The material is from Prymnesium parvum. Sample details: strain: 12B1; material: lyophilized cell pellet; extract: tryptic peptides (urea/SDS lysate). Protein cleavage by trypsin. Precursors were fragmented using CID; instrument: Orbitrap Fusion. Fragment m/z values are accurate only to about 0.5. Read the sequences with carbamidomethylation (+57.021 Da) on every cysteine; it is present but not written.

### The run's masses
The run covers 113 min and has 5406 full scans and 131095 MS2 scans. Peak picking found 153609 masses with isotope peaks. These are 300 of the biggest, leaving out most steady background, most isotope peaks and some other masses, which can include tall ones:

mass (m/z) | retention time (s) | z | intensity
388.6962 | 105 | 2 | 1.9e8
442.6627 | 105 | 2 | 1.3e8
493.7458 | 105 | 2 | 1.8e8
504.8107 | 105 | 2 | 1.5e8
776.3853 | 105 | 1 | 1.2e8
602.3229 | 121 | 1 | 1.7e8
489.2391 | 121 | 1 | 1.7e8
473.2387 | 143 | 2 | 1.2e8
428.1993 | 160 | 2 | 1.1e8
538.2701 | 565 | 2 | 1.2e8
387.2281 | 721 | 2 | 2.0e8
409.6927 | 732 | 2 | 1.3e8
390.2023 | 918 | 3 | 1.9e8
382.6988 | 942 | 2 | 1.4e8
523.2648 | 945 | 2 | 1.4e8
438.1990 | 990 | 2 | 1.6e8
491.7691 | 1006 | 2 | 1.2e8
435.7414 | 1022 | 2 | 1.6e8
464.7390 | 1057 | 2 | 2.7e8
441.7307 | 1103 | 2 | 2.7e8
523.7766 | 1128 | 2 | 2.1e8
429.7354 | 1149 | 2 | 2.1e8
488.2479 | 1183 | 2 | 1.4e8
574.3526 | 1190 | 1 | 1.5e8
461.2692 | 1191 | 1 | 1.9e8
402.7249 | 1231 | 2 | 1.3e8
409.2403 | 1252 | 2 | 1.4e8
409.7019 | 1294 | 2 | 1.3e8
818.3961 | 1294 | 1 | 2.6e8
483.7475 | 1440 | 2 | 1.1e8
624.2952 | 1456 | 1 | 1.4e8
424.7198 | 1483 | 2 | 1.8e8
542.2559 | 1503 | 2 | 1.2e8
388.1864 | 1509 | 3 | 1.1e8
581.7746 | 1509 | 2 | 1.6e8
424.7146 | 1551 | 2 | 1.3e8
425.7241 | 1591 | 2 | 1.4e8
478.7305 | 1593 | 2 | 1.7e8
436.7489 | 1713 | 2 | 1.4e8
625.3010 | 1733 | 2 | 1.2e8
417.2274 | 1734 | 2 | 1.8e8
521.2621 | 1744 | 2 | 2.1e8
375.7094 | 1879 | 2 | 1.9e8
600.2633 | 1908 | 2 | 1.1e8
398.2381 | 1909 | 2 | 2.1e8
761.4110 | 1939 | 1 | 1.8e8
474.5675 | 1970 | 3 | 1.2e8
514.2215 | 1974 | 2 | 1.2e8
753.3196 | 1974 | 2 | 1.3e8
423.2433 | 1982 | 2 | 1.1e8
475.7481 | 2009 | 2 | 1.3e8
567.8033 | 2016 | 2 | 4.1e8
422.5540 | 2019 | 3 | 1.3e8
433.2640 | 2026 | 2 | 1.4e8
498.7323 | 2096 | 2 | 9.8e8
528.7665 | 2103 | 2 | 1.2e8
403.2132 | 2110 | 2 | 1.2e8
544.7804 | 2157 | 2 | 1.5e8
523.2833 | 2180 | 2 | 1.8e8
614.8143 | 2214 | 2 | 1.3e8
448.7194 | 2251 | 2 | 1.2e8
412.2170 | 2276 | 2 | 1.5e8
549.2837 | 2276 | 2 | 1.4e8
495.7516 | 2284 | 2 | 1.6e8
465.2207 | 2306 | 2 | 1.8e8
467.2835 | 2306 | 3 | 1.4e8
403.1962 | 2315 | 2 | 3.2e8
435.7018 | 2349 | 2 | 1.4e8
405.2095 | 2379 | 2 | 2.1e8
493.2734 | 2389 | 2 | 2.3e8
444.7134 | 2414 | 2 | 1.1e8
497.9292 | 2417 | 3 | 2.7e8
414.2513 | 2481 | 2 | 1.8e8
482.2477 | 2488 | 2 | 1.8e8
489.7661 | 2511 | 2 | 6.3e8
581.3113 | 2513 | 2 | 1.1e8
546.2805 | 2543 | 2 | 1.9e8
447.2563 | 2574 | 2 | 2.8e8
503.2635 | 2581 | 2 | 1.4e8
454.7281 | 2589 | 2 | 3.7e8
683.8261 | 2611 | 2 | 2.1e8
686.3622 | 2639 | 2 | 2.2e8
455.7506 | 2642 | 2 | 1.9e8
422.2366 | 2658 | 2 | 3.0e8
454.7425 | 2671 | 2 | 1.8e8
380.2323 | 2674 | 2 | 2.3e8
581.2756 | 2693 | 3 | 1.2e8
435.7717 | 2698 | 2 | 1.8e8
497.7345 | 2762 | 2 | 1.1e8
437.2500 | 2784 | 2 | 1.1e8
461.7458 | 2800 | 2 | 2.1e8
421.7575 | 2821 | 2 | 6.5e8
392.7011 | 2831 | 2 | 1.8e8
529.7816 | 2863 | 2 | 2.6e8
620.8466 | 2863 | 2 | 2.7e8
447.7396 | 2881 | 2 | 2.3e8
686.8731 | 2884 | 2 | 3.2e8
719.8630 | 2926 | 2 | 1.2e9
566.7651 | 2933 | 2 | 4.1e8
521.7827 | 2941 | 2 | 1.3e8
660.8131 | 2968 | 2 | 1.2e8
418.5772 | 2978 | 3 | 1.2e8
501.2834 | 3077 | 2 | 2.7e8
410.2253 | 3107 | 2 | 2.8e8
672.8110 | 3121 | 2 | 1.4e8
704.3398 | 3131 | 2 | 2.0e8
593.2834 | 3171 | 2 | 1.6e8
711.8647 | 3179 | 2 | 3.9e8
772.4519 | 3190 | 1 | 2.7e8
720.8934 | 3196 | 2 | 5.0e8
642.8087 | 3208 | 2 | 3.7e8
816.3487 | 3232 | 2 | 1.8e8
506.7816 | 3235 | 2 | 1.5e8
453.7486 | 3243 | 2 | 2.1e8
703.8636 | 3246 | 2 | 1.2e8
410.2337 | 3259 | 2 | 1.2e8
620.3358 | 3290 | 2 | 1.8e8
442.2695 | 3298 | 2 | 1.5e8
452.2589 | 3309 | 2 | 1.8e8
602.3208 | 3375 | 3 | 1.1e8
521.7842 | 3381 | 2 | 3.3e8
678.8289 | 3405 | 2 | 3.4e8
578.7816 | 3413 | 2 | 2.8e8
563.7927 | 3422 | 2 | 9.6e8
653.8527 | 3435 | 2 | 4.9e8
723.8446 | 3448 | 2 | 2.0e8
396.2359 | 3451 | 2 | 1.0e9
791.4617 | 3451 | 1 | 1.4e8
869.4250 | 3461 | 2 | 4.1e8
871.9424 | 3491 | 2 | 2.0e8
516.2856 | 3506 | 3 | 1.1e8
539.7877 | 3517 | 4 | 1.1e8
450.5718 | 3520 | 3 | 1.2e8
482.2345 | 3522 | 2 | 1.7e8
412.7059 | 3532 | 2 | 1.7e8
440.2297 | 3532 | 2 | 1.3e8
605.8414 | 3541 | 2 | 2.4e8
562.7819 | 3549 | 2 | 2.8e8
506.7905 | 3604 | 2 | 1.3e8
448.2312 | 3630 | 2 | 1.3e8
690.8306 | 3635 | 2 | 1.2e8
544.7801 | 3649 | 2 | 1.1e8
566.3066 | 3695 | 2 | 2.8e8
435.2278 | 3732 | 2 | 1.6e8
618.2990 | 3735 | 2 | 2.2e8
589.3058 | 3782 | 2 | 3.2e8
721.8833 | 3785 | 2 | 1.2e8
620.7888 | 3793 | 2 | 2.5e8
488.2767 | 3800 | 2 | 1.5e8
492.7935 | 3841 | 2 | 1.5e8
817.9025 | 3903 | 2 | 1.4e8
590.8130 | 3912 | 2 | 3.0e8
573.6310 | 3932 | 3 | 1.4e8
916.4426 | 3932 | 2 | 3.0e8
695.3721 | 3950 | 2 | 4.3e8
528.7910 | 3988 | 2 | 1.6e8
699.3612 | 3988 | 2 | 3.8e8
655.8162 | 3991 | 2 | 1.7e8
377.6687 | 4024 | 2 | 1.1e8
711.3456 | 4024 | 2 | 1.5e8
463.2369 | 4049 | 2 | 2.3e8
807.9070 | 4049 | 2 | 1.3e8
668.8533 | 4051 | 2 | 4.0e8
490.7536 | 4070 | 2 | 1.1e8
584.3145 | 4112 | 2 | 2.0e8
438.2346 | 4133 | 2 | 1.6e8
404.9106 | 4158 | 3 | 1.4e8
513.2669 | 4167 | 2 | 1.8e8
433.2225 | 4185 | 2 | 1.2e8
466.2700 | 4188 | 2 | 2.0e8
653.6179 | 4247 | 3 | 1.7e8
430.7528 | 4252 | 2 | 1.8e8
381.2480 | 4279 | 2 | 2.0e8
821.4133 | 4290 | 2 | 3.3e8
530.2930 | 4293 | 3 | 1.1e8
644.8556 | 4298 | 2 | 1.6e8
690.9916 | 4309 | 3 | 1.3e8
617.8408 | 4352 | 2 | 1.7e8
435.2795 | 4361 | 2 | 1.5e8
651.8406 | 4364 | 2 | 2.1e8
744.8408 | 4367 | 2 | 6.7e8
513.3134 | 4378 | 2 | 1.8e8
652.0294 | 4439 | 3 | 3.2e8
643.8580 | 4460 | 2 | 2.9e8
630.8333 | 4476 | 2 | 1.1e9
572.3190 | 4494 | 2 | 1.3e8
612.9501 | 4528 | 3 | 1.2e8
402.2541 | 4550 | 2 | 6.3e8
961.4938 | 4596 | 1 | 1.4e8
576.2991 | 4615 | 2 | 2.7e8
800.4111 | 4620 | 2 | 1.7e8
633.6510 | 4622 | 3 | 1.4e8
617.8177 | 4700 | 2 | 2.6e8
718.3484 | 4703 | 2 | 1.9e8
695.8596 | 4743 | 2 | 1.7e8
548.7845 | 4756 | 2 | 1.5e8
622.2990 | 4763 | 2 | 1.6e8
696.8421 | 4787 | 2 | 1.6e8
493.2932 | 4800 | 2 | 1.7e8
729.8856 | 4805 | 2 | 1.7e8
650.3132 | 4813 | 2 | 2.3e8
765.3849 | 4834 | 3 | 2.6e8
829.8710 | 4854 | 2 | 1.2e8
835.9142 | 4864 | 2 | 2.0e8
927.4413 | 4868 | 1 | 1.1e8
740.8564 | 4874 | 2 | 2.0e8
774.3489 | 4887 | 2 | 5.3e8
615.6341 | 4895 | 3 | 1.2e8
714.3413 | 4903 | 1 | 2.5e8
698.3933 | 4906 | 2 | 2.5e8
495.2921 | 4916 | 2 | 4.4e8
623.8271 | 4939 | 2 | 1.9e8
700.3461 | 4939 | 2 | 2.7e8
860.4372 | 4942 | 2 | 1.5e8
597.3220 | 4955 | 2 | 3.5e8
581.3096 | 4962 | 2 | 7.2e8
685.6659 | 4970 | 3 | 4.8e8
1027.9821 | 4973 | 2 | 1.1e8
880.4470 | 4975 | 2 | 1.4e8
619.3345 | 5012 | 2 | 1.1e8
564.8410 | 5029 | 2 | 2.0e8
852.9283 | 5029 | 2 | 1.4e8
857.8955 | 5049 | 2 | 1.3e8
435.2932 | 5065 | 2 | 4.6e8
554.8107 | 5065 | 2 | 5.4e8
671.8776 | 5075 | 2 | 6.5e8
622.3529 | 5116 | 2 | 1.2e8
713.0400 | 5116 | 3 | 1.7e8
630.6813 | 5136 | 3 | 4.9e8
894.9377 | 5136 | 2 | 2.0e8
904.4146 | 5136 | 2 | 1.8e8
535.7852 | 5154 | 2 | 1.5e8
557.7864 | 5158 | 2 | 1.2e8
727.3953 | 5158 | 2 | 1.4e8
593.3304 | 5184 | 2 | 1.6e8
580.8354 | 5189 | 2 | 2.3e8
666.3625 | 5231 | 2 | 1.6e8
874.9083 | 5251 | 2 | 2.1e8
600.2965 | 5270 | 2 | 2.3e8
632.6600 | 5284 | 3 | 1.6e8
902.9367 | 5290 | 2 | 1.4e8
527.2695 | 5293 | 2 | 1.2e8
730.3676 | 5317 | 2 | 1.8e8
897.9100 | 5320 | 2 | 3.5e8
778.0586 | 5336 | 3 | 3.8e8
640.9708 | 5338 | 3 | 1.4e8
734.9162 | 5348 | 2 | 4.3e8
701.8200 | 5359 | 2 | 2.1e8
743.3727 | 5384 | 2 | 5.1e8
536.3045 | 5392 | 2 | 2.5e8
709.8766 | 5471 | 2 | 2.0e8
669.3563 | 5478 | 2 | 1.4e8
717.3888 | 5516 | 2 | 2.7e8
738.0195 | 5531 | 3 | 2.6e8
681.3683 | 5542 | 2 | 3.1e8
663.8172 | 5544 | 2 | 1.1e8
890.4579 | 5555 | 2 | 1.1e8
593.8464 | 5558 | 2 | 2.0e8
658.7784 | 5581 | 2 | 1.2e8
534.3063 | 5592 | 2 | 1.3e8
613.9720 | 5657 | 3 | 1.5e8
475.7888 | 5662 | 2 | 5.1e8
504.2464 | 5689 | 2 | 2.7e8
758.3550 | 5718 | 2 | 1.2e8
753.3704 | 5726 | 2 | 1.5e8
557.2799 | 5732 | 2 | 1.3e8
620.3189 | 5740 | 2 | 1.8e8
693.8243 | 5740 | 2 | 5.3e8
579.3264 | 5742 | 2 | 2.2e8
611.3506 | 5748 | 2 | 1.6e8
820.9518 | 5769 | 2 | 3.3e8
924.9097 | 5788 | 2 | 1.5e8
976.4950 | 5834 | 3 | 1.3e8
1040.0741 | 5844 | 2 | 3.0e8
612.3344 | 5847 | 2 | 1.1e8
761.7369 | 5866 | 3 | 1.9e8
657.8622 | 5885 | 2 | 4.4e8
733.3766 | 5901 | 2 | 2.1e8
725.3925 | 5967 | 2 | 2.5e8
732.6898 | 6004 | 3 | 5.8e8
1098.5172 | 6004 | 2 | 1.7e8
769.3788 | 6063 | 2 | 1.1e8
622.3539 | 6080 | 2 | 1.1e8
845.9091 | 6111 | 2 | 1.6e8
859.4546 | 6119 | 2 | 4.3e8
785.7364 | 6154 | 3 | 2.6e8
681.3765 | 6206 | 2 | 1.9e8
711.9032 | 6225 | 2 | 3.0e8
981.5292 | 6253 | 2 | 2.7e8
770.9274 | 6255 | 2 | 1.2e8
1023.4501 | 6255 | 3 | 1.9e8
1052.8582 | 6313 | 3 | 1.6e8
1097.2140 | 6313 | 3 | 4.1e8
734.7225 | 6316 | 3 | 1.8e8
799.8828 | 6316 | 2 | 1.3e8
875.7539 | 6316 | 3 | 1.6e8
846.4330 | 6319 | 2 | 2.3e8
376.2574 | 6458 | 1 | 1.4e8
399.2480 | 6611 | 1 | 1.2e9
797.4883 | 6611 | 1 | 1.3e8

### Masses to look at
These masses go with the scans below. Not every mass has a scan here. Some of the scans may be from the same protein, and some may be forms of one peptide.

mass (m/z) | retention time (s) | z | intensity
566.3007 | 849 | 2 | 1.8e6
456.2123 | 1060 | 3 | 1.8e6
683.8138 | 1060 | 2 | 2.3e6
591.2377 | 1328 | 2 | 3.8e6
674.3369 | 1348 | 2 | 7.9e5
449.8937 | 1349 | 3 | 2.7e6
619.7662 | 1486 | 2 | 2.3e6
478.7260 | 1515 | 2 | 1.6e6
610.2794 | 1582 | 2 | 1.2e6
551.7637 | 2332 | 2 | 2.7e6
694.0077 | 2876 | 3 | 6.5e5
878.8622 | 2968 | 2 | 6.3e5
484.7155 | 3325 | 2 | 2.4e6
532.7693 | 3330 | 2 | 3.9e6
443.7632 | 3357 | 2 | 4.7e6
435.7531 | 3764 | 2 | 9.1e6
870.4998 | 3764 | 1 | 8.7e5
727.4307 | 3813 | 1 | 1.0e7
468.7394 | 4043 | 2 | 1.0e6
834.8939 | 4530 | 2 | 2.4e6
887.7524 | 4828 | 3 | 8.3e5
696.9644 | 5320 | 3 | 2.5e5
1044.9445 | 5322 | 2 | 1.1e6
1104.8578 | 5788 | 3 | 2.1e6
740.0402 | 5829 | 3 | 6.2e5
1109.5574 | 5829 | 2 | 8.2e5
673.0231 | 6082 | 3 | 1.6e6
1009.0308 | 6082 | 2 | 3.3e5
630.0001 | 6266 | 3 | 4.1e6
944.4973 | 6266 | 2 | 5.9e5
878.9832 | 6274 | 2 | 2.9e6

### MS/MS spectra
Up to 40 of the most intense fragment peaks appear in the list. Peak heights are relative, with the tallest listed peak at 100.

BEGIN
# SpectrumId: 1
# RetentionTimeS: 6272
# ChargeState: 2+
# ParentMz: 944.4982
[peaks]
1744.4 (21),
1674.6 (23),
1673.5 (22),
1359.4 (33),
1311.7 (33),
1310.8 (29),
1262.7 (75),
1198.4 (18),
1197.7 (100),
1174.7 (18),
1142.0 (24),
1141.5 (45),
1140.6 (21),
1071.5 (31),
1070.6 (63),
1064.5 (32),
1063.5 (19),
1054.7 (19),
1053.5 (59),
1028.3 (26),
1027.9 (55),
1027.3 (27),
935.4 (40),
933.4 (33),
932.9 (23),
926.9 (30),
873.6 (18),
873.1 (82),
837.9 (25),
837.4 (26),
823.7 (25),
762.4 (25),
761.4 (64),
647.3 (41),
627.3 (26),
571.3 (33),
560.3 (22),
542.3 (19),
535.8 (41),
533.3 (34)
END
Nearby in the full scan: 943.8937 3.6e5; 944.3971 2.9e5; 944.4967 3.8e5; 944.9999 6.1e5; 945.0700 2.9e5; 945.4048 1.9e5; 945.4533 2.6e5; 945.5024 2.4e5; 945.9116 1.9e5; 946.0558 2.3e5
Assignments:
1053.5 → y9
1140.6 → y10
1197.7 → y11
1310.8 → y12
627.3 → b12 2+
560.3 → b5-H2O
935.4 → precursor-H2O 2+
Leading candidate: TEFSIIGSPLAHEAFLR, probability 0.90
Source protein: Prolycopene isomerase (crtISO, A0A2D2AH26)

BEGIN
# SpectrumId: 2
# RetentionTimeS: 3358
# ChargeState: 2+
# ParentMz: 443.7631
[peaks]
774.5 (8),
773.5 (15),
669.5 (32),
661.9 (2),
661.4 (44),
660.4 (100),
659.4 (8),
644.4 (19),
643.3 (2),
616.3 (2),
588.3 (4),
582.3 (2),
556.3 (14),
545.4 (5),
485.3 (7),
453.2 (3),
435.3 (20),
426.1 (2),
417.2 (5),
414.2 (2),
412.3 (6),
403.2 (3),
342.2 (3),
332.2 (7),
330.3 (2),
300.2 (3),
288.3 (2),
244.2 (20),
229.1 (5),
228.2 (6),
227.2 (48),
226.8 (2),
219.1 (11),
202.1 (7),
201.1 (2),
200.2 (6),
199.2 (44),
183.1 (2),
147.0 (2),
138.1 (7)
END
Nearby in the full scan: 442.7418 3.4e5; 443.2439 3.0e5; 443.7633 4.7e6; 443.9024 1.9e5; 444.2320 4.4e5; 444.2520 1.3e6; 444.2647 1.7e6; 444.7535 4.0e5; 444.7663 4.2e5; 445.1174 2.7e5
Assignments:
147.0 → y1
545.4 → y5
660.4 → y6
773.5 → y7
227.2 → b2
342.2 → b3
669.5 → b6
300.2 → y3-NH3
643.3 → y6-NH3
453.2 → b4-H2O
199.2 → a2
661.4 → y6 isotope
774.5 → y7 isotope
Leading candidate: LLDEVVAK, probability 0.80

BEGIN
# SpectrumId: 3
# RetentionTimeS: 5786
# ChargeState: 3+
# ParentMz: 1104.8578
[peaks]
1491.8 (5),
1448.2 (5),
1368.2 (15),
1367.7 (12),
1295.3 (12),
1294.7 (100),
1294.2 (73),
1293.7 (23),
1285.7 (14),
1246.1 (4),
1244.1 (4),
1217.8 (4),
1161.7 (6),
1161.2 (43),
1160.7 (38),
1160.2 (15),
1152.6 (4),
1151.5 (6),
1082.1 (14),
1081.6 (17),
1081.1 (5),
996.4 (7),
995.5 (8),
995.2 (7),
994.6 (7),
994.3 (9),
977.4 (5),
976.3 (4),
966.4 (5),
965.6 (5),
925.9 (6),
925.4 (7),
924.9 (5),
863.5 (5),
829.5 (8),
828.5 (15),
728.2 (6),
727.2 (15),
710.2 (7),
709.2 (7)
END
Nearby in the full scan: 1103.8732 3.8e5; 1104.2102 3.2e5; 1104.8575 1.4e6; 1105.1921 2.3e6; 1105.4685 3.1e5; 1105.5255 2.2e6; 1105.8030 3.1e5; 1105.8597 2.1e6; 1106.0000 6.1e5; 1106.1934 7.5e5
Assignments:
828.5 → y7
965.6 → y8
1293.7 → y11
1081.1 → y22 2+
1160.2 → y24 2+
1367.7 → y28 2+
727.2 → b6
709.2 → b6-H2O
976.3 → b9-H2O
994.3 → b9 or y30 3+
728.2 → b6 isotope
829.5 → y7 isotope
Leading candidate: CGDSCFPGIGTPSAAASGAIAANTLHPVSEQIR, probability 0.60
Source protein: Prolycopene isomerase (crtISO, A0A2D2AH26), if the peptide is right

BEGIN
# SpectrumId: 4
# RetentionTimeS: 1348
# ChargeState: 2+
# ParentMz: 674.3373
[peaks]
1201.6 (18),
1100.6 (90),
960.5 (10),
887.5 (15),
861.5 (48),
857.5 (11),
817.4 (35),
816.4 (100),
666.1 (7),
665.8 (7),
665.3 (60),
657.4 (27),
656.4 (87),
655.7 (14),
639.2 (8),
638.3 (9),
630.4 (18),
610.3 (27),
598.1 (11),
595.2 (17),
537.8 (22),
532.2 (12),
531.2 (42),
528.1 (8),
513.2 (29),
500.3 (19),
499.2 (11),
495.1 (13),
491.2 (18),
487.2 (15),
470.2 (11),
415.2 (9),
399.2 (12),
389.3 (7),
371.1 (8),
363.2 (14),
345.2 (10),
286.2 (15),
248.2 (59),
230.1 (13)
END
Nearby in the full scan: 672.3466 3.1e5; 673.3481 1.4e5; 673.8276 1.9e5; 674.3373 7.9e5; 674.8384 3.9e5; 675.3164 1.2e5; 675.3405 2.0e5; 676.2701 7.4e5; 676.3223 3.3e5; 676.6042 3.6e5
Assignments:
248.2 → y2
363.2 → y3
491.2 → y4
861.5 → y7
960.5 → y8
537.8 → y9 2+
487.2 → b5
857.5 → b8
1100.6 → b10
1201.6 → b11
230.1 → y2-H2O
345.2 → y3-H2O
371.1 → b4-NH3
470.2 → b5-NH3
665.3 → precursor-H2O 2+
Leading candidate: TGDNVEQIKDTK, probability 0.99
Source protein: Prolycopene isomerase (crtISO, A0A2D2AH26)

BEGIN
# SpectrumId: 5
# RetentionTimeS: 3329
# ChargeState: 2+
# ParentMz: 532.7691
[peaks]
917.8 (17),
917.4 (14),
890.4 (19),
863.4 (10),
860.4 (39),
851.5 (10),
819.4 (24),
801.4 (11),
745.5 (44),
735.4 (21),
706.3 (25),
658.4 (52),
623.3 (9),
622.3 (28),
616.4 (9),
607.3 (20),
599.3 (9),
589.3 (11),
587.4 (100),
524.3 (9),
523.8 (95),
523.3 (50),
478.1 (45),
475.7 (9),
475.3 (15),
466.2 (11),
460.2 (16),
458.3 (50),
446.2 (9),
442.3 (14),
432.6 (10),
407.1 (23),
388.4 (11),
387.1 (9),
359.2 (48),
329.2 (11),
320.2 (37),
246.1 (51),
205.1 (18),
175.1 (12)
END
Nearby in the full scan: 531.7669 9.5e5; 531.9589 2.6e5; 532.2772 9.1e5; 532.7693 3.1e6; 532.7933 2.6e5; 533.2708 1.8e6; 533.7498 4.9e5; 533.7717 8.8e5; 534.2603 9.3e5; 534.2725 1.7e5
Assignments:
175.1 → y1
246.1 → y2
359.2 → y3
458.3 → y4
587.4 → y5
658.4 → y6
745.5 → y7
860.4 → y8
917.4 → y9
205.1 → b2
320.2 → b3
407.1 → b4
478.1 → b5
607.3 → b6
706.3 → b7
819.4 → b8
890.4 → b9
460.2 → b5-H2O
589.3 → b6-H2O
801.4 → b8-H2O
523.8 → precursor-H2O 2+
Leading candidate: FGDSAEVLAR, probability 0.99
Source protein: EF-hand domain-containing protein (AB1Y20_007159, A0AB34ITZ8)

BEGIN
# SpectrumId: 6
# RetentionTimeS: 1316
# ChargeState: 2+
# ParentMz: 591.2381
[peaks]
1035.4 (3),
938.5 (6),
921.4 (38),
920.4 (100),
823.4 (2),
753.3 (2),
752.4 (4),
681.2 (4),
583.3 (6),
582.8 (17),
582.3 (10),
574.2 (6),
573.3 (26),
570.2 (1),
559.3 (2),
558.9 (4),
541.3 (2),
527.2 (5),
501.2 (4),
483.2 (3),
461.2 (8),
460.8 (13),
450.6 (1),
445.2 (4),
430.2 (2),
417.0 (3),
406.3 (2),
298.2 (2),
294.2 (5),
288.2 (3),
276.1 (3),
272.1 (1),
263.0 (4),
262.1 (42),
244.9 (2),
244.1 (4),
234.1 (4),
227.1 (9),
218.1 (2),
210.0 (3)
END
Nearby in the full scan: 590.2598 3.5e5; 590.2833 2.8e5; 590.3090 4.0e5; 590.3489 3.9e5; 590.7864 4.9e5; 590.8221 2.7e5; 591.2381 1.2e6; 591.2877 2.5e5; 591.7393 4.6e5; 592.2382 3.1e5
Assignments:
406.3 → y3
681.2 → y5
752.4 → y6
823.4 → y7
920.4 → y8
460.8 → y8 2+
262.1 → b2
430.2 → b4
501.2 → b5
1035.4 → b9
244.1 → b2-H2O
483.2 → b5-H2O
234.1 → a2
582.3 → precursor-H2O 2+
753.3 → y6 isotope
921.4 → y8 isotope
Leading candidate: TCPAACDVCK, probability 0.99
Source protein: ShKT domain-containing protein (AB1Y20_010898, A0AB34IT45)

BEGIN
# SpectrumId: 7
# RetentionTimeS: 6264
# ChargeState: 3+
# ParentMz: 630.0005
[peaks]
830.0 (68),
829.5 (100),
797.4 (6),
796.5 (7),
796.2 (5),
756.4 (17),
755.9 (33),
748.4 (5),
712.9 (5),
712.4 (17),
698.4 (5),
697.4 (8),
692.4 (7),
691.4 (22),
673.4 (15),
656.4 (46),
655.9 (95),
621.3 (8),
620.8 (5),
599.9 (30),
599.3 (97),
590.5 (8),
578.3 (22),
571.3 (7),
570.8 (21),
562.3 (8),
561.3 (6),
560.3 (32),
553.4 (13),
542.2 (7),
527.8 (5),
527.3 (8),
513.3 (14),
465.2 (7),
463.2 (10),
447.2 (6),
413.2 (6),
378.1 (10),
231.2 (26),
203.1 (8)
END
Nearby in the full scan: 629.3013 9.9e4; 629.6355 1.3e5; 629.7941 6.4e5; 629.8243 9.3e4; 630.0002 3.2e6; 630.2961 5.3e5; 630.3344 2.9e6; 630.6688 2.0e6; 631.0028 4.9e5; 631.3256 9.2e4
Assignments:
527.3 → y9 2+
570.8 → y10 2+
599.3 → y11 2+
655.9 → y12 2+
712.4 → y13 2+
755.9 → y14 2+
829.5 → y15 2+
553.4 → y15 3+
231.2 → b2
378.1 → b3
465.2 → b4
578.3 → b5
691.4 → b6
748.4 → b7
447.2 → b4-H2O
560.3 → b5-H2O
673.4 → b6-H2O
203.1 → a2
562.3 → y10-NH3 2+ or y10-H2O 2+
561.3 → b5-H2O isotope
692.4 → b6 isotope
Leading candidate: TEFSIIGSPLAHEAFLR, probability 0.90
Source protein: Prolycopene isomerase (crtISO, A0A2D2AH26)

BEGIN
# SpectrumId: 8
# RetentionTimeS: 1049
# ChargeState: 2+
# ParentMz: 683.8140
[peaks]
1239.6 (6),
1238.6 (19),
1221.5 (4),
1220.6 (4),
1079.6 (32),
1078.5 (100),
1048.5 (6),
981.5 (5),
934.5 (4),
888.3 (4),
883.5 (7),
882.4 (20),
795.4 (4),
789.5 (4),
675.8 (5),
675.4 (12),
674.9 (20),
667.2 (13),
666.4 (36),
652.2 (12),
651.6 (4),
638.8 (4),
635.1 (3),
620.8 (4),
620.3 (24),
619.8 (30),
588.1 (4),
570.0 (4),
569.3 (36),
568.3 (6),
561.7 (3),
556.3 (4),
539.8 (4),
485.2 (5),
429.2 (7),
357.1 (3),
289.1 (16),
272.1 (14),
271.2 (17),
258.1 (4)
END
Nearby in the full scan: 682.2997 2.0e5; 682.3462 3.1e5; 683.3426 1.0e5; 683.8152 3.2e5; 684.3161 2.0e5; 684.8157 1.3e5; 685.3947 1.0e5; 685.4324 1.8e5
Assignments:
795.4 → y7
882.4 → y8
981.5 → y9
1078.5 → y10
539.8 → y10 2+
1238.6 → y11
619.8 → y11 2+
289.1 → b2
485.2 → b4
789.5 → b7
1048.5 → b9
1221.5 → y11-NH3
271.2 → b2-H2O
674.9 → precursor-H2O 2+
883.5 → y8 isotope
1079.6 → y10 isotope
1239.6 → y11 isotope
Leading candidate: KCPVSCGVCTAK, probability 0.99
Source protein: ShKT domain-containing protein (AB1Y20_010898, A0AB34IT45)

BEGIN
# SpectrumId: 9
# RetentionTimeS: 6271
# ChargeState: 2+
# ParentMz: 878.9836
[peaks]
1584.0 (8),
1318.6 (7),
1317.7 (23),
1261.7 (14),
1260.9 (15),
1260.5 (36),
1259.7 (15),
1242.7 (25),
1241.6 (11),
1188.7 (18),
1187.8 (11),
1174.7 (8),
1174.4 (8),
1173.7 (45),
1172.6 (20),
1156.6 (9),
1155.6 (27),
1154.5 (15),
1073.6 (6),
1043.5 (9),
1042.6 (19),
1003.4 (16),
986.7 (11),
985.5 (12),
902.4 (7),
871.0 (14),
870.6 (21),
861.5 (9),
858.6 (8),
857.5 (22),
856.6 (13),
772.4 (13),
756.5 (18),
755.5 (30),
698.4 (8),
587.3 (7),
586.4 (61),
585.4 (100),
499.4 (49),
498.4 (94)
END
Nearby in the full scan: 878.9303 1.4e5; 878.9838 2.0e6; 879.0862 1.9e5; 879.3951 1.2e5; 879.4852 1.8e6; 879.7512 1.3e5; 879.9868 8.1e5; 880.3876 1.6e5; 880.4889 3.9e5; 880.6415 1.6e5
Assignments:
498.4 → y4
585.4 → y5
698.4 → y6
755.5 → y7
856.6 → y8
985.5 → y9
1187.8 → y11
772.4 → b7
1172.6 → b11
1259.7 → b12
1154.5 → b11-H2O
1241.6 → b12-H2O
756.5 → y7 isotope
Leading candidate: TILIEDSETGLSPLLR, probability 0.90
Source protein: EF-hand domain-containing protein (AB1Y20_007159, A0AB34ITZ8)

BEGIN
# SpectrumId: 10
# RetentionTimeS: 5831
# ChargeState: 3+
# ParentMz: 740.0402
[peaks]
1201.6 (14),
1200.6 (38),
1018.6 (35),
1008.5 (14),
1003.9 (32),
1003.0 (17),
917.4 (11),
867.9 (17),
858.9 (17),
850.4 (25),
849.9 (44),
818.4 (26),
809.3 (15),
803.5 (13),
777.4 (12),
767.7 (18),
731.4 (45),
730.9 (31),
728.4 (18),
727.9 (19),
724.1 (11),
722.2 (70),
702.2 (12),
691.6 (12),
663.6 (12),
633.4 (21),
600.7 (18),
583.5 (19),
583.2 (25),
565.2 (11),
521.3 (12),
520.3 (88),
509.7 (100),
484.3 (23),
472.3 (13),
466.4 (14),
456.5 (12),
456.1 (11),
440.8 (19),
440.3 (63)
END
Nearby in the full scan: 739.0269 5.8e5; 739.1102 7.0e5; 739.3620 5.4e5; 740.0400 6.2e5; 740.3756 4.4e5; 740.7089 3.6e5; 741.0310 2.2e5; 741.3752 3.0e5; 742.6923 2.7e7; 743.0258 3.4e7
Assignments:
520.3 → y4
633.4 → y5
1018.6 → y8
509.7 → y8 2+
767.7 → y13 2+
818.4 → y14 2+
867.9 → y15 2+
917.4 → y16 2+
484.3 → b5
583.5 → b6
1200.6 → b12
600.7 → b12 2+
849.9 → b16 2+
809.3 → y14-H2O 2+
858.9 → y15-H2O 2+
1008.5 → y18-H2O 2+
466.4 → b5-H2O
521.3 → y4 isotope
1201.6 → b12 isotope
Leading candidate: LASLVVTDQGDTPCQLPTFR, probability 0.90
Source protein: Uncharacterized protein (AB1Y20_014448, A0AB34IGT1)

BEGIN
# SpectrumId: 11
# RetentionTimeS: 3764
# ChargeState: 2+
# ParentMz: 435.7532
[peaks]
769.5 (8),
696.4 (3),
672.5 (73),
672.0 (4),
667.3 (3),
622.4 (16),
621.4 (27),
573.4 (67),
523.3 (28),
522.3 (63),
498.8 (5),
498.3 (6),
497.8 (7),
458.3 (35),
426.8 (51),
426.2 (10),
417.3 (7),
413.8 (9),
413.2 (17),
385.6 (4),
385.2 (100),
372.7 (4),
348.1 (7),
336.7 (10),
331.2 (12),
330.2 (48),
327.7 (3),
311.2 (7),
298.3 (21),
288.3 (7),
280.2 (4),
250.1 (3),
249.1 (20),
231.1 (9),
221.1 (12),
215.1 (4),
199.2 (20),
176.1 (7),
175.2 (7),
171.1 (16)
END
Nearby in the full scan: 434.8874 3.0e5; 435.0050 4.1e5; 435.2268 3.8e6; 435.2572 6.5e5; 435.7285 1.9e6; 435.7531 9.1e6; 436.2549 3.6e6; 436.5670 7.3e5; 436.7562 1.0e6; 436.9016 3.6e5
Assignments:
175.2 → y1
288.3 → y2
458.3 → y4
573.4 → y5
672.5 → y6
336.7 → y6 2+
769.5 → y7
385.2 → y7 2+
199.2 → b2
298.3 → b3
413.2 → b4
696.4 → b7
280.2 → b3-H2O
171.1 → a2
426.8 → precursor-H2O 2+
Leading candidate: TPVDGLLR, probability 0.99
Source protein: Prolycopene isomerase (crtISO, A0A2D2AH26)

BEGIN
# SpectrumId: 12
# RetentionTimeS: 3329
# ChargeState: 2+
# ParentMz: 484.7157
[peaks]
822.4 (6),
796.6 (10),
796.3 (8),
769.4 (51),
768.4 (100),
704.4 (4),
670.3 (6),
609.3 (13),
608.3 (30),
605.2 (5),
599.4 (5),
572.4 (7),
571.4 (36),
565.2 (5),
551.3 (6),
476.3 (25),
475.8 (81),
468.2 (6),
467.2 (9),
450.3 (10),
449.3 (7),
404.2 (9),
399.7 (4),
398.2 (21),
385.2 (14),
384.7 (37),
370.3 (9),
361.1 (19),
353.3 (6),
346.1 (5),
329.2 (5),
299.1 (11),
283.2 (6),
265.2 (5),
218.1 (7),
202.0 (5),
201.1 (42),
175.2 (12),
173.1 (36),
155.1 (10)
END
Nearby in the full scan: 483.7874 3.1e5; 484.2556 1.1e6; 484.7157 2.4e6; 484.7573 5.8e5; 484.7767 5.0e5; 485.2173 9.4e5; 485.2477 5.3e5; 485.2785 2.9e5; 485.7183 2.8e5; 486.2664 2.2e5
Assignments:
218.1 → y2
404.2 → y3
551.3 → y4
608.3 → y5
768.4 → y6
384.7 → y6 2+
449.3 → y7 2+
201.1 → b2
361.1 → b3
565.2 → b5
822.4 → b7
173.1 → a2
475.8 → precursor-H2O 2+
609.3 → y5 isotope
769.4 → y6 isotope
Leading candidate: AECGFWAK, probability 0.99
Source protein: ShKT domain-containing protein (AB1Y20_010898, A0AB34IT45)

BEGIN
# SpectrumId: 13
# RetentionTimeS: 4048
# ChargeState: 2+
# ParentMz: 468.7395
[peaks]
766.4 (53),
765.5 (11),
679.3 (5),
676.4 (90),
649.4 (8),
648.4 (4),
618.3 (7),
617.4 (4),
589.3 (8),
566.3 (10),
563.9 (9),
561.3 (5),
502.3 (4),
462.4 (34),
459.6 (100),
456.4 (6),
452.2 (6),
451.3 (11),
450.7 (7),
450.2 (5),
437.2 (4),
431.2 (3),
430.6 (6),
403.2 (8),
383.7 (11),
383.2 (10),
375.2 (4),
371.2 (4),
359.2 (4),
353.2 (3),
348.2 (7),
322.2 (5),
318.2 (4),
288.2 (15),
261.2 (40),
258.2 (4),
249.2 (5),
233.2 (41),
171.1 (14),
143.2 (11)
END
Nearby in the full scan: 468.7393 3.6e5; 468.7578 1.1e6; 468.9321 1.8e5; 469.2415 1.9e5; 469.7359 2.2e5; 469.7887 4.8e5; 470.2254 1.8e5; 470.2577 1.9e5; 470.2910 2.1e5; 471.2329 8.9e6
Assignments:
322.2 → y2
437.2 → y3
566.3 → y4
679.3 → y5
766.4 → y6
383.7 → y6 2+
171.1 → b2
258.2 → b3
371.2 → b4
353.2 → b4-H2O
143.2 → a2
459.6 → precursor-H2O 2+
Leading candidate: AVSIEDFR, probability 0.98
Source protein: SH3 domain-containing protein (AB1Y20_015036, A0AB34K077)

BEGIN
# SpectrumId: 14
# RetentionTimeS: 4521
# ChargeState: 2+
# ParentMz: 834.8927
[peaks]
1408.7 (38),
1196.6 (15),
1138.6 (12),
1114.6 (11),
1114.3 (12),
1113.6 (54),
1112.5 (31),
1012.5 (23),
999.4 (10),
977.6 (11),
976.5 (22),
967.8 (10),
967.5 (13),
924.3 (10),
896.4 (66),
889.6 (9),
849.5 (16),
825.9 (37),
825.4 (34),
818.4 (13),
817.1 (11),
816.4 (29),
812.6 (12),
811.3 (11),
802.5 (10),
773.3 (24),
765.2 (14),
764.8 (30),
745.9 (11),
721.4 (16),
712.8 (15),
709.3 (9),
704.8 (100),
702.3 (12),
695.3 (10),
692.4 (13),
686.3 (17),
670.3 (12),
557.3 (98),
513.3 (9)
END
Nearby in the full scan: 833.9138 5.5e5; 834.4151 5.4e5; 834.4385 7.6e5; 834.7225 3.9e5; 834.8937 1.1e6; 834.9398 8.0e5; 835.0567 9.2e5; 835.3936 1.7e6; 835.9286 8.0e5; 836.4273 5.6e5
Assignments:
557.3 → y5
670.3 → y6
896.4 → y8
967.5 → y9
1196.6 → y12
1408.7 → y14
704.8 → y14 2+
702.3 → b7
773.3 → b8
999.4 → b10
1112.5 → b11
825.9 → precursor-H2O 2+
Leading candidate: M(ox)LPDGGDAPELPEGVR, probability 0.90
Source protein: Prolycopene isomerase (crtISO, A0A2D2AH26)

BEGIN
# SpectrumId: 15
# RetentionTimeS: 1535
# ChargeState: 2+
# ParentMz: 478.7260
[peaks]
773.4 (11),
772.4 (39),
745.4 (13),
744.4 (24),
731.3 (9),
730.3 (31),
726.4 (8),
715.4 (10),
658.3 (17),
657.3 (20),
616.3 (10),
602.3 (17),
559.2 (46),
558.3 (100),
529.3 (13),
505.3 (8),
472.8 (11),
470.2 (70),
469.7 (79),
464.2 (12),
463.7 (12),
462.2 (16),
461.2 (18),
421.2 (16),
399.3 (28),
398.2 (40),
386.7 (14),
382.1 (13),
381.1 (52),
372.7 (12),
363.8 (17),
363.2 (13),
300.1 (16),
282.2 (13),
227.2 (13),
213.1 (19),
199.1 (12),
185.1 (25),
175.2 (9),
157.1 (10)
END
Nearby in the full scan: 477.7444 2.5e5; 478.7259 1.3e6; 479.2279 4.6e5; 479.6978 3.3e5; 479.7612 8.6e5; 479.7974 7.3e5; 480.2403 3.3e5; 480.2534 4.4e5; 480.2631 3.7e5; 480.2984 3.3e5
Assignments:
398.2 → y4
558.3 → y5
657.3 → y6
744.4 → y7
372.7 → y7 2+
421.2 → y8 2+
213.1 → b2
300.1 → b3
726.4 → y7-H2O
381.1 → b4-H2O
185.1 → a2
469.7 → precursor-H2O 2+
382.1 → b4-H2O isotope
745.4 → y7 isotope
Leading candidate: DPSVCPPGK, probability 0.99
Source protein: Prolycopene isomerase (crtISO, A0A2D2AH26)

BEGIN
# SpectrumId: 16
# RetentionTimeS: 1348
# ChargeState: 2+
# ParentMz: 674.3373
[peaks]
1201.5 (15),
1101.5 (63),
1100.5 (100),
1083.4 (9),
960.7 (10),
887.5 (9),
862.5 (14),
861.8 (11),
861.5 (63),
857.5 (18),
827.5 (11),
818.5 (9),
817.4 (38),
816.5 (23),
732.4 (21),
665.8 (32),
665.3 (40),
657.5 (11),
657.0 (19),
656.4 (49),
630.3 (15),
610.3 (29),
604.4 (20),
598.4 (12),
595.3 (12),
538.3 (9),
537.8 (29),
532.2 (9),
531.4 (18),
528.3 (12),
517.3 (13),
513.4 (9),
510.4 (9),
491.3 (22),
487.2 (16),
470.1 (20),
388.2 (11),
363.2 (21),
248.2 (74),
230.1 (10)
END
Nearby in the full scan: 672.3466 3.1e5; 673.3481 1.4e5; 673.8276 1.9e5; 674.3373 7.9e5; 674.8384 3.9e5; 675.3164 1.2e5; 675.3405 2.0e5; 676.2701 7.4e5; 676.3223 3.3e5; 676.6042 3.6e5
The same precursor as scan 4 and at about the same time. The peaks in common include that scan's b10, b11, y2, y3, y4, y7, y8 and y9 2+.
Assignments:
248.2 → y2
363.2 → y3
491.3 → y4
604.4 → y5
732.4 → y6
861.5 → y7
960.7 → y8
537.8 → y9 2+
595.3 → y10 2+
388.2 → b4
487.2 → b5
857.5 → b8
1100.5 → b10
1201.5 → b11
230.1 → y2-H2O
470.1 → b5-NH3
1083.4 → b10-NH3
665.3 → precursor-H2O 2+
1101.5 → b10 isotope
Leading candidate: TGDNVEQIKDTK, probability 0.99
Source protein: Prolycopene isomerase (crtISO, A0A2D2AH26)

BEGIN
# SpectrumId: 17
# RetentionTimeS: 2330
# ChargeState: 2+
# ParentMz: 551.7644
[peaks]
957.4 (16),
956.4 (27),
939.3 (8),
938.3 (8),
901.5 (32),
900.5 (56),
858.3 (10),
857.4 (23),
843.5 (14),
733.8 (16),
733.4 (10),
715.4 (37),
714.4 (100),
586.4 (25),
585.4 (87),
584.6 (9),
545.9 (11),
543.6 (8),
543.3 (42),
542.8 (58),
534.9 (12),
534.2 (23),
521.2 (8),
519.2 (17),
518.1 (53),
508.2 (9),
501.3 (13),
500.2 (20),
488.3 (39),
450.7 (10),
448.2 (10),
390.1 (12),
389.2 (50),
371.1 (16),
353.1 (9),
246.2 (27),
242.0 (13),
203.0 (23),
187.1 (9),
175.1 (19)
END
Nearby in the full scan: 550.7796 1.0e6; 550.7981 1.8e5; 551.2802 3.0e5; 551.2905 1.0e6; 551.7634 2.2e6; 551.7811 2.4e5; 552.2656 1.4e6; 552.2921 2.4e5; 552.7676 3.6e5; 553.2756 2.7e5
Assignments:
246.2 → y2
488.3 → y4
585.4 → y5
714.4 → y6
843.5 → y7
900.5 → y8
450.7 → y8 2+
203.0 → b2
389.2 → b4
518.1 → b5
857.4 → b8
956.4 → b9
242.0 → b3-H2O
371.1 → b4-H2O
500.2 → b5-H2O
175.1 → a2
542.8 → precursor-H2O 2+
390.1 → b4 isotope
519.2 → b5 isotope
586.4 → y5 isotope
715.4 → y6 isotope
858.3 → b8 isotope
901.5 → y8 isotope
957.4 → b9 isotope
Leading candidate: DSGEEPEIVK, probability 0.99
Source protein: EF-hand domain-containing protein (AB1Y20_007159, A0AB34ITZ8)

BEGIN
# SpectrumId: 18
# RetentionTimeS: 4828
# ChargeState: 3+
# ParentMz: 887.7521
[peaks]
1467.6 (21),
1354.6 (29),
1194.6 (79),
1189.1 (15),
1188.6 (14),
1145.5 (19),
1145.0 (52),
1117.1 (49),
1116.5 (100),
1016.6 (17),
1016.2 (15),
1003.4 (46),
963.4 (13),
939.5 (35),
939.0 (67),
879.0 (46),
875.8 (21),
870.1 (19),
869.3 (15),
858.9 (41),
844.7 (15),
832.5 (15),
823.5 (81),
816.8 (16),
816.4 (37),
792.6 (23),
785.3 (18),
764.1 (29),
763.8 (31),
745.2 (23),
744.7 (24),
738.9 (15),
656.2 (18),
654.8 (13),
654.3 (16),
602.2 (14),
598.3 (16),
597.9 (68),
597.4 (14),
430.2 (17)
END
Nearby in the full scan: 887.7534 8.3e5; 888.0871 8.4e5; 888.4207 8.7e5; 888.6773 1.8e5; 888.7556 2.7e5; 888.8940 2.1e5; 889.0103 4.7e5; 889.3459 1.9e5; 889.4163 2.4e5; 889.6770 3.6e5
Assignments:
832.5 → y7
1194.6 → y11
597.9 → y11 2+
654.3 → y12 2+
823.5 → y16 2+
858.9 → y17 2+
939.0 → y18 2+
1003.4 → y19 2+
1116.5 → y21 2+
744.7 → y21 3+
1145.0 → y22 2+
763.8 → y22 3+
1188.6 → y23 2+
792.6 → y23 3+
816.4 → y24 3+
430.2 → b5
656.2 → b7
785.3 → b8
1354.6 → b14
1467.6 → b15
598.3 → y5-H2O
Leading candidate: VDASGPEECAPAGLLPGAHDTAEQLR, probability 0.90
Source protein: a variant or close relative of Uncharacterized protein (AB1Y20_014448, A0AB34IGT1)

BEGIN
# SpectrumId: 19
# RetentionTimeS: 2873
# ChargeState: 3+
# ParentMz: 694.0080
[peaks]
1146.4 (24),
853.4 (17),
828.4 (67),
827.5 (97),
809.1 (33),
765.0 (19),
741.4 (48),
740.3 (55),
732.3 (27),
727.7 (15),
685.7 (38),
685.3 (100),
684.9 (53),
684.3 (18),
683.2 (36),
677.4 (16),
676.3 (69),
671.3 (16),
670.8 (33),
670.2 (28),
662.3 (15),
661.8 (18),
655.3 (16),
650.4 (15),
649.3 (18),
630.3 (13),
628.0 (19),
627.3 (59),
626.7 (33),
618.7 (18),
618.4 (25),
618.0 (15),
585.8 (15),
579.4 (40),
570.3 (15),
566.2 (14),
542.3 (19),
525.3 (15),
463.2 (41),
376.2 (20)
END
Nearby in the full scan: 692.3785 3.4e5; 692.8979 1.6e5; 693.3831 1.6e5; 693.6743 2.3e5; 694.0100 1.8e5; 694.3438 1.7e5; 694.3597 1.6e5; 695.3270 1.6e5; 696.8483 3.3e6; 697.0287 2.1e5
Assignments:
376.2 → y4
463.2 → y5
683.2 → y7
740.3 → y8
827.5 → y9
570.3 → b12 2+
626.7 → b13 2+
670.8 → b14 2+
727.7 → b16 2+
809.1 → b17 2+
618.0 → b13-H2O 2+
684.3 → y7 isotope
828.4 → y9 isotope
Leading candidate: SIRPSPGVSGSNLSGGYSGSGR with an M+1 precursor, probability 0.85
Source protein: SH3 domain-containing protein (AB1Y20_015036, A0AB34K077)

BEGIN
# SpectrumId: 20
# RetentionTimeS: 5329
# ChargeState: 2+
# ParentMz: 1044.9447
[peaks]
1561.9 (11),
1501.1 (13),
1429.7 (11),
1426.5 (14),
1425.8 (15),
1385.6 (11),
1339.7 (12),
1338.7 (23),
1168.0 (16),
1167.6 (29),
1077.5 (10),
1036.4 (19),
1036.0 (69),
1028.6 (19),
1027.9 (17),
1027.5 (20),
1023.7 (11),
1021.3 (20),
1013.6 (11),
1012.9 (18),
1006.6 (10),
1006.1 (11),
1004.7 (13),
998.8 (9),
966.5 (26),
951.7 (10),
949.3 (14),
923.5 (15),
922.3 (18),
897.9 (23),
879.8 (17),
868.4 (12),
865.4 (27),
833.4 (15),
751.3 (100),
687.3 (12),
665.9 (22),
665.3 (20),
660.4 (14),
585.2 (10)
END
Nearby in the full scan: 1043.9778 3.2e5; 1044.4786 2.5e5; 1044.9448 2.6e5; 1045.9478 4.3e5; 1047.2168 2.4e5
Assignments:
751.3 → y6
865.4 → y7
966.5 → y8
1425.8 → y12
1338.7 → b11
833.4 → b7-NH3
1036.0 → precursor-H2O 2+
1339.7 → b11 isotope
Leading candidate: QWADYGECITNPNFM(ox)AR, probability 0.90
Source protein: ShKT domain-containing protein (AB1Y20_010898, A0AB34IT45)

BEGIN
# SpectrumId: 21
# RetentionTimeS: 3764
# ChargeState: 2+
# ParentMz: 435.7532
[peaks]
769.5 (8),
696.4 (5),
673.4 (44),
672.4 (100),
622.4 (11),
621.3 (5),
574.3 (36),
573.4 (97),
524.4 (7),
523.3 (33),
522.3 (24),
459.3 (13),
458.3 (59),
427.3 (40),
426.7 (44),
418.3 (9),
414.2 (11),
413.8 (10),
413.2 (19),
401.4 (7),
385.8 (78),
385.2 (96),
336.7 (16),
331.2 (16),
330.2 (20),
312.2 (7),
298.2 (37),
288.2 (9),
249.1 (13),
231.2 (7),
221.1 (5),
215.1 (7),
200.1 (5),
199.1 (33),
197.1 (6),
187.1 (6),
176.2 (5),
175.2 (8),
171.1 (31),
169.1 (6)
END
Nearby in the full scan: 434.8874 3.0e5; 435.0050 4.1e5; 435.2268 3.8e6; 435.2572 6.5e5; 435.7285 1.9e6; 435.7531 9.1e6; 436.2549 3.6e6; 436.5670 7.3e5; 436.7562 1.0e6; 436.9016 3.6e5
Same precursor as scan 11 and at about the same time. Shared peaks include that scan's y1, y2, y4, y5, y6, y6 2+, y7 and y7 2+.
Assignments:
175.2 → y1
288.2 → y2
401.4 → y3
458.3 → y4
573.4 → y5
672.4 → y6
336.7 → y6 2+
769.5 → y7
385.2 → y7 2+
199.1 → b2
298.2 → b3
413.2 → b4
696.4 → b7
171.1 → a2
426.7 → precursor-H2O 2+
459.3 → y4 isotope
574.3 → y5 isotope
673.4 → y6 isotope
Leading candidate: TPVDGLLR, probability 0.99
Source protein: Prolycopene isomerase (crtISO, A0A2D2AH26)

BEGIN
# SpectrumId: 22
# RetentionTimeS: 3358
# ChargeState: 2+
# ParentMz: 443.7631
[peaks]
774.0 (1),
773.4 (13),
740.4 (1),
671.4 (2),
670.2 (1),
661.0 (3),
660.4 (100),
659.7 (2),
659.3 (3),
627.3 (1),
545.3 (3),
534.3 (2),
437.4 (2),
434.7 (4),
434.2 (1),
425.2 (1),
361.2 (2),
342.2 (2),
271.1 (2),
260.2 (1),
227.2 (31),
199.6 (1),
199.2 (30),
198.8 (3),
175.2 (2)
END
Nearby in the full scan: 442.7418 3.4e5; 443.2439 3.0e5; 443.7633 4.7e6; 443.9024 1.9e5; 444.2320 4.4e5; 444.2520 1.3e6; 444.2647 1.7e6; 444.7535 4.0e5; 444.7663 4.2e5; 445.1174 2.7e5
Assignments:
260.2 → y2
545.3 → y5
660.4 → y6
773.4 → y7
227.2 → b2
627.3 → b6
740.4 → b7
199.2 → a2
434.7 → precursor-H2O 2+
Leading candidate: ILDDAVIK, probability 0.95
Source protein: Signal peptidase complex subunit 2 (AB1Y20_020741, A0AB34JUH2)

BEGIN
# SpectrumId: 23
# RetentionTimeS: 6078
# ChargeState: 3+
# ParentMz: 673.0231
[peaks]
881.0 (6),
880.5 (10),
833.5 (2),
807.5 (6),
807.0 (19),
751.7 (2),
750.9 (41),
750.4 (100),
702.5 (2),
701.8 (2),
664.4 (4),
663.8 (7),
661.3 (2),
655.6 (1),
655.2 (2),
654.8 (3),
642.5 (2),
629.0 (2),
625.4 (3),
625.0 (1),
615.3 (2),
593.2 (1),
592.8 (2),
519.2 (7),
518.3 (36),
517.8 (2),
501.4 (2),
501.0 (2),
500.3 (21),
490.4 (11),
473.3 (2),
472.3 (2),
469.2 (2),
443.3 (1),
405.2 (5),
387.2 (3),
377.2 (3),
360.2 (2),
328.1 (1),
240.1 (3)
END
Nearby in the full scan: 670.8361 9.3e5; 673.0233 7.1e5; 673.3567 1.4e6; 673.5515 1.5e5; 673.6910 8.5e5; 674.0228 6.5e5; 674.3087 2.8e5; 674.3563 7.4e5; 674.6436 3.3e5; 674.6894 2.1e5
Assignments:
472.3 → y4
592.8 → y10 2+
701.8 → y12 2+
750.4 → y13 2+
807.0 → y14 2+
880.5 → y15 2+
405.2 → b4
518.3 → b5
615.3 → b6
240.1 → b3-H2O
387.2 → b4-H2O
500.3 → b5-H2O
377.2 → a4
490.4 → a5
519.2 → b5 isotope
Leading candidate: GSLFLPFAPTFRPNPNNK, probability 0.90
Source protein: Signal peptidase complex subunit 2 (AB1Y20_020741, A0AB34JUH2)

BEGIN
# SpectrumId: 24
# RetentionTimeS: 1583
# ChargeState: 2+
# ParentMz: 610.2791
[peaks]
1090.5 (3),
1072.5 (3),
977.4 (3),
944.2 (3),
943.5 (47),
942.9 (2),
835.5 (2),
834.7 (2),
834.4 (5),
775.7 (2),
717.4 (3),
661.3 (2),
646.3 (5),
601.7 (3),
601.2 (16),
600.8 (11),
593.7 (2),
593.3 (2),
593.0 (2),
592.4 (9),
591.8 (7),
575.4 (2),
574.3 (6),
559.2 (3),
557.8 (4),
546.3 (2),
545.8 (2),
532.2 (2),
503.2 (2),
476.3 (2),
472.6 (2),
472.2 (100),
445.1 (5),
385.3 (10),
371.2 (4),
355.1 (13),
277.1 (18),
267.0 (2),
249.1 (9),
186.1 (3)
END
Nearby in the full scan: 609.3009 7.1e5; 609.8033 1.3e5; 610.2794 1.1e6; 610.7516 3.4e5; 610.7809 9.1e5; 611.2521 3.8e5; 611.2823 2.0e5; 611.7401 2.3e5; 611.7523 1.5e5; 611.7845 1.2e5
Assignments:
445.1 → y4
559.2 → y5
646.3 → y6
717.4 → y7
943.5 → y9
472.2 → y9 2+
1072.5 → y10
277.1 → b2
503.2 → b4
574.3 → b5
661.3 → b6
249.1 → a2
546.3 → a5
601.2 → precursor-H2O 2+
575.4 → b5 isotope
Leading candidate: FEPEASNPSNK, probability 0.99
Source protein: Uncharacterized protein (AB1Y20_014448, A0AB34IGT1)

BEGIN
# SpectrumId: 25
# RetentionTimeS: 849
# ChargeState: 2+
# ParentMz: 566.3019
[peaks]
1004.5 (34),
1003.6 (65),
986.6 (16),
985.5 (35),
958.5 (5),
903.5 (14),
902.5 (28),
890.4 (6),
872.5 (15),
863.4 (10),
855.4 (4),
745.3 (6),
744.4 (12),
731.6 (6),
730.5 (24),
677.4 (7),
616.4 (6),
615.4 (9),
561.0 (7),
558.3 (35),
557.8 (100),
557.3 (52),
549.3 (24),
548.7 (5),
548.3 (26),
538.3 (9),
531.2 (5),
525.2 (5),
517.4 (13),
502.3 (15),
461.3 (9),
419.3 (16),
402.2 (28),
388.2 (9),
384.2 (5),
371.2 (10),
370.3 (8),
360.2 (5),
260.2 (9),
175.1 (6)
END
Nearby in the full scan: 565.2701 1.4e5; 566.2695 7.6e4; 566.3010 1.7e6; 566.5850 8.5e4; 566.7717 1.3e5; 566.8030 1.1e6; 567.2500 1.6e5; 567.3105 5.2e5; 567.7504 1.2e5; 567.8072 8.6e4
Assignments:
260.2 → y2
388.2 → y3
517.4 → y4
730.5 → y6
902.5 → y8
1003.6 → y9
502.3 → y9 2+
402.2 → b4
615.4 → b6
744.4 → b7
872.5 → b8
985.5 → b9
370.3 → y3-H2O
371.2 → y3-NH3
384.2 → b4-H2O
855.4 → b8-NH3
557.8 → precursor-H2O 2+
731.6 → y6 isotope
745.3 → b7 isotope
903.5 → y8 isotope
1004.5 → y9 isotope
Leading candidate: KTGDNVEQIK, probability 0.99
Source protein: Prolycopene isomerase (crtISO, A0A2D2AH26)

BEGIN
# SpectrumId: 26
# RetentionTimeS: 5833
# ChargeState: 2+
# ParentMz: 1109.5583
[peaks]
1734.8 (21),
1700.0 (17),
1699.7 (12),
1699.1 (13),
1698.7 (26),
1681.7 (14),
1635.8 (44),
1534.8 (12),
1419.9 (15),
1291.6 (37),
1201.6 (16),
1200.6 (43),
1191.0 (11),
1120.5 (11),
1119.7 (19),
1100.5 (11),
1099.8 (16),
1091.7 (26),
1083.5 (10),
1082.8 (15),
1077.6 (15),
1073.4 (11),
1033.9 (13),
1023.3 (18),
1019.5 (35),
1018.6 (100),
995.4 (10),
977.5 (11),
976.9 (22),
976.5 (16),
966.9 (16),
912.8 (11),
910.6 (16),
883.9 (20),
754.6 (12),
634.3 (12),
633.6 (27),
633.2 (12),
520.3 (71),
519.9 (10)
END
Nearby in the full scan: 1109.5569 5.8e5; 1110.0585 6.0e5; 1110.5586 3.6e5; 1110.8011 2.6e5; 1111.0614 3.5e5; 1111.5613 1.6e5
The same neutral mass as scan 10, at another charge and at about the same time. The peaks in common include that scan's b12, y4, y5 and y8.
Assignments:
520.3 → y4
633.6 → y5
1018.6 → y8
1119.7 → y9
1291.6 → y11
1419.9 → y12
1534.8 → y13
1635.8 → y14
1734.8 → y15
1099.8 → b11
1200.6 → b12
1698.7 → b16
910.6 → b9-NH3
1681.7 → b16-NH3
1100.5 → precursor-H2O 2+
1019.5 → y8 isotope
1201.6 → b12 isotope
Leading candidate: LASLVVTDQGDTPCQLPTFR, probability 0.90
Source protein: Uncharacterized protein (AB1Y20_014448, A0AB34IGT1)

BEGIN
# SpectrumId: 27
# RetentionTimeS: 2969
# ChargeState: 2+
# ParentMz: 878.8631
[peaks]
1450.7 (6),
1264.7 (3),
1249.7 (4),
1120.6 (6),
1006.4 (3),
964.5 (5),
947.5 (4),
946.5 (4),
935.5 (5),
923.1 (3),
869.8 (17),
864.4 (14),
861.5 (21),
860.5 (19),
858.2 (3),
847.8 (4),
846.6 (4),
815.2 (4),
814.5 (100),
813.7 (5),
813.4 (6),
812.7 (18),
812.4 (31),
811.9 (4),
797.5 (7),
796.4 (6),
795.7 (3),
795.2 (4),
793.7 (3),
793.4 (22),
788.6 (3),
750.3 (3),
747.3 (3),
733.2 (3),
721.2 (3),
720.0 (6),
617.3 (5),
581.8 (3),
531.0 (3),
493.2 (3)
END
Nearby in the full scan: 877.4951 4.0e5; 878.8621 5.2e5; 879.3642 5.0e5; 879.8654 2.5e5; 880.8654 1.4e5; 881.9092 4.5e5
Assignments:
493.2 → y4
793.4 → y8
864.4 → y9
935.5 → y10
1006.4 → y11
814.5 → y16 2+
964.5 → b9
1264.7 → b13
1450.7 → b15
946.5 → b9-H2O
947.5 → b9-NH3
869.8 → precursor-H2O 2+
Leading candidate: EFEANCAAAGGSVADCK, probability 0.90
Source protein: Uncharacterized protein (AB1Y20_014448, A0AB34IGT1)

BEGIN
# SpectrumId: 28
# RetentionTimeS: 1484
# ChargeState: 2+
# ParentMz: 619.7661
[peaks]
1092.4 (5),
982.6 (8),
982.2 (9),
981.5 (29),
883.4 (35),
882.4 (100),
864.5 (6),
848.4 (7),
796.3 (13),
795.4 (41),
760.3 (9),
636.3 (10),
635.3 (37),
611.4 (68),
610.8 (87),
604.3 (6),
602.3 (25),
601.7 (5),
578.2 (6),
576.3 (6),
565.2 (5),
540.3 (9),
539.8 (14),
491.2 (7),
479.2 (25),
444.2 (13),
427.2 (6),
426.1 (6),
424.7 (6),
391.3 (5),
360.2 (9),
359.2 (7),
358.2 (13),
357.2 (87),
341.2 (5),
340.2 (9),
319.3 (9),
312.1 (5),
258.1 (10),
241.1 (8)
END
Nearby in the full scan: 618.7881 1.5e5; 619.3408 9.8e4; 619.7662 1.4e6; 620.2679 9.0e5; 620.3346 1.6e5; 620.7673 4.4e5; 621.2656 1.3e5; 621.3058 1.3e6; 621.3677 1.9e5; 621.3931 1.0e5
Against scan 8, this peptide measures about 128.10 Da lighter. The peaks in common include scan 8's y7, y8, y9 and y10 2+. Shifted by that mass: that scan's b4 to 357.2 (b3 here).
Assignments:
319.3 → y3
479.2 → y4
578.2 → y5
635.3 → y6
795.4 → y7
882.4 → y8
981.5 → y9
491.2 → y9 2+
539.8 → y10 2+
258.1 → b2
357.2 → b3
444.2 → b4
604.3 → b5
760.3 → b7
1092.4 → b10
864.5 → y8-H2O
241.1 → b2-NH3
340.2 → b3-NH3
426.1 → b4-H2O
427.2 → b4-NH3
576.3 → a5
610.8 → precursor-H2O 2+
358.2 → b3 isotope
636.3 → y6 isotope
796.3 → y7 isotope
883.4 → y8 isotope
Leading candidate: CPVSCGVCTAK, probability 0.99
Source protein: ShKT domain-containing protein (AB1Y20_010898, A0AB34IT45)

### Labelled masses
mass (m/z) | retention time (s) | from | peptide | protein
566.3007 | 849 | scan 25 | KTGDNVEQIK | crtISO
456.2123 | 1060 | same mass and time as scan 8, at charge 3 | KCPVSCGVCTAK | ShKT domain-containing protein (A0AB34IT45)
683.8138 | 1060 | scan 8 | KCPVSCGVCTAK | ShKT domain-containing protein (A0AB34IT45)
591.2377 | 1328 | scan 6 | TCPAACDVCK | ShKT domain-containing protein (A0AB34IT45)
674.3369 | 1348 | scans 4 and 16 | TGDNVEQIKDTK | crtISO
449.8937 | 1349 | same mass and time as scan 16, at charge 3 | TGDNVEQIKDTK | crtISO
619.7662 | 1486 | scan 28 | CPVSCGVCTAK | ShKT domain-containing protein (A0AB34IT45)
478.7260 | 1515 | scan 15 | DPSVCPPGK | crtISO
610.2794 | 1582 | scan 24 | FEPEASNPSNK | Uncharacterized protein (A0AB34IGT1)
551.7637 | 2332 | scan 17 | DSGEEPEIVK | EF-hand domain-containing protein (A0AB34ITZ8)
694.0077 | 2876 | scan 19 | SIRPSPGVSGSNLSGGYSGSGR with an M+1 precursor | SH3 domain-containing protein (A0AB34K077)
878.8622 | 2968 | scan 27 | EFEANCAAAGGSVADCK | Uncharacterized protein (A0AB34IGT1)
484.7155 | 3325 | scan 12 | AECGFWAK | ShKT domain-containing protein (A0AB34IT45)
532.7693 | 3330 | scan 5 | FGDSAEVLAR | EF-hand domain-containing protein (A0AB34ITZ8)
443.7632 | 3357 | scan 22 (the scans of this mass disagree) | ILDDAVIK | Signal peptidase complex subunit 2 (A0AB34JUH2)
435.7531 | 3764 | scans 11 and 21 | TPVDGLLR | crtISO
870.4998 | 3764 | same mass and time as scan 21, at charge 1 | TPVDGLLR | crtISO
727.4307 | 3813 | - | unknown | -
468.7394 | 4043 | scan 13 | AVSIEDFR | SH3 domain-containing protein (A0AB34K077)
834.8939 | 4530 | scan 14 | M(ox)LPDGGDAPELPEGVR | crtISO
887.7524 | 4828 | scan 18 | VDASGPEECAPAGLLPGAHDTAEQLR | a variant or close relative of Uncharacterized protein (A0AB34IGT1)
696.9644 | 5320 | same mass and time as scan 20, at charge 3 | QWADYGECITNPNFM(ox)AR | ShKT domain-containing protein (A0AB34IT45)
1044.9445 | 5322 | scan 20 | QWADYGECITNPNFM(ox)AR | ShKT domain-containing protein (A0AB34IT45)
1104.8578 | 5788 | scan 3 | CGDSCFPGIGTPSAAASGAIAANTLHPVSEQIR (uncertain) | crtISO, if the peptide is right
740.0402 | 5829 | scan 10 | LASLVVTDQGDTPCQLPTFR | Uncharacterized protein (A0AB34IGT1)
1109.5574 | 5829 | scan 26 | LASLVVTDQGDTPCQLPTFR | Uncharacterized protein (A0AB34IGT1)
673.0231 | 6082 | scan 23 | GSLFLPFAPTFRPNPNNK | Signal peptidase complex subunit 2 (A0AB34JUH2)
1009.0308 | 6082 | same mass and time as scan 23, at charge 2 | GSLFLPFAPTFRPNPNNK | Signal peptidase complex subunit 2 (A0AB34JUH2)
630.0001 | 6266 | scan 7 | TEFSIIGSPLAHEAFLR | crtISO
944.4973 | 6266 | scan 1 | TEFSIIGSPLAHEAFLR | crtISO
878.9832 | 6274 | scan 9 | TILIEDSETGLSPLLR | EF-hand domain-containing protein (A0AB34ITZ8)

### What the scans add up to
- Scans 1, 4, 7, 11, 14, 15, 16, 21 and 25: 6 peptides of Prolycopene isomerase (crtISO, A0A2D2AH26). These scans cover residues 47-59, 403-418, 481-489, 541-557 and 592-599 of its 675 residues. Scan 3 may belong here too.
- Scans 5, 9 and 17: 3 peptides of EF-hand domain-containing protein (AB1Y20_007159, A0AB34ITZ8). These scans cover residues 189-204, 208-217 and 322-331 of its 370 residues.
- Scans 6, 8, 12, 20 and 28: 5 peptides of ShKT domain-containing protein (AB1Y20_010898, A0AB34IT45). These scans cover residues 19-26, 116-127, 154-163 and 181-197 of its 255 residues.
- Scans 10, 18, 24, 26 and 27: 4 peptides of Uncharacterized protein (AB1Y20_014448, A0AB34IGT1) or of its close relatives.
- Scans 13 and 19: 2 peptides of SH3 domain-containing protein (AB1Y20_015036, A0AB34K077). These scans cover residues 1084-1091 and 1355-1376 of its 1420 residues.
- Scans 22 and 23: 2 peptides of Signal peptidase complex subunit 2 (AB1Y20_020741, A0AB34JUH2). These scans cover residues 37-44 and 155-172 of its 222 residues.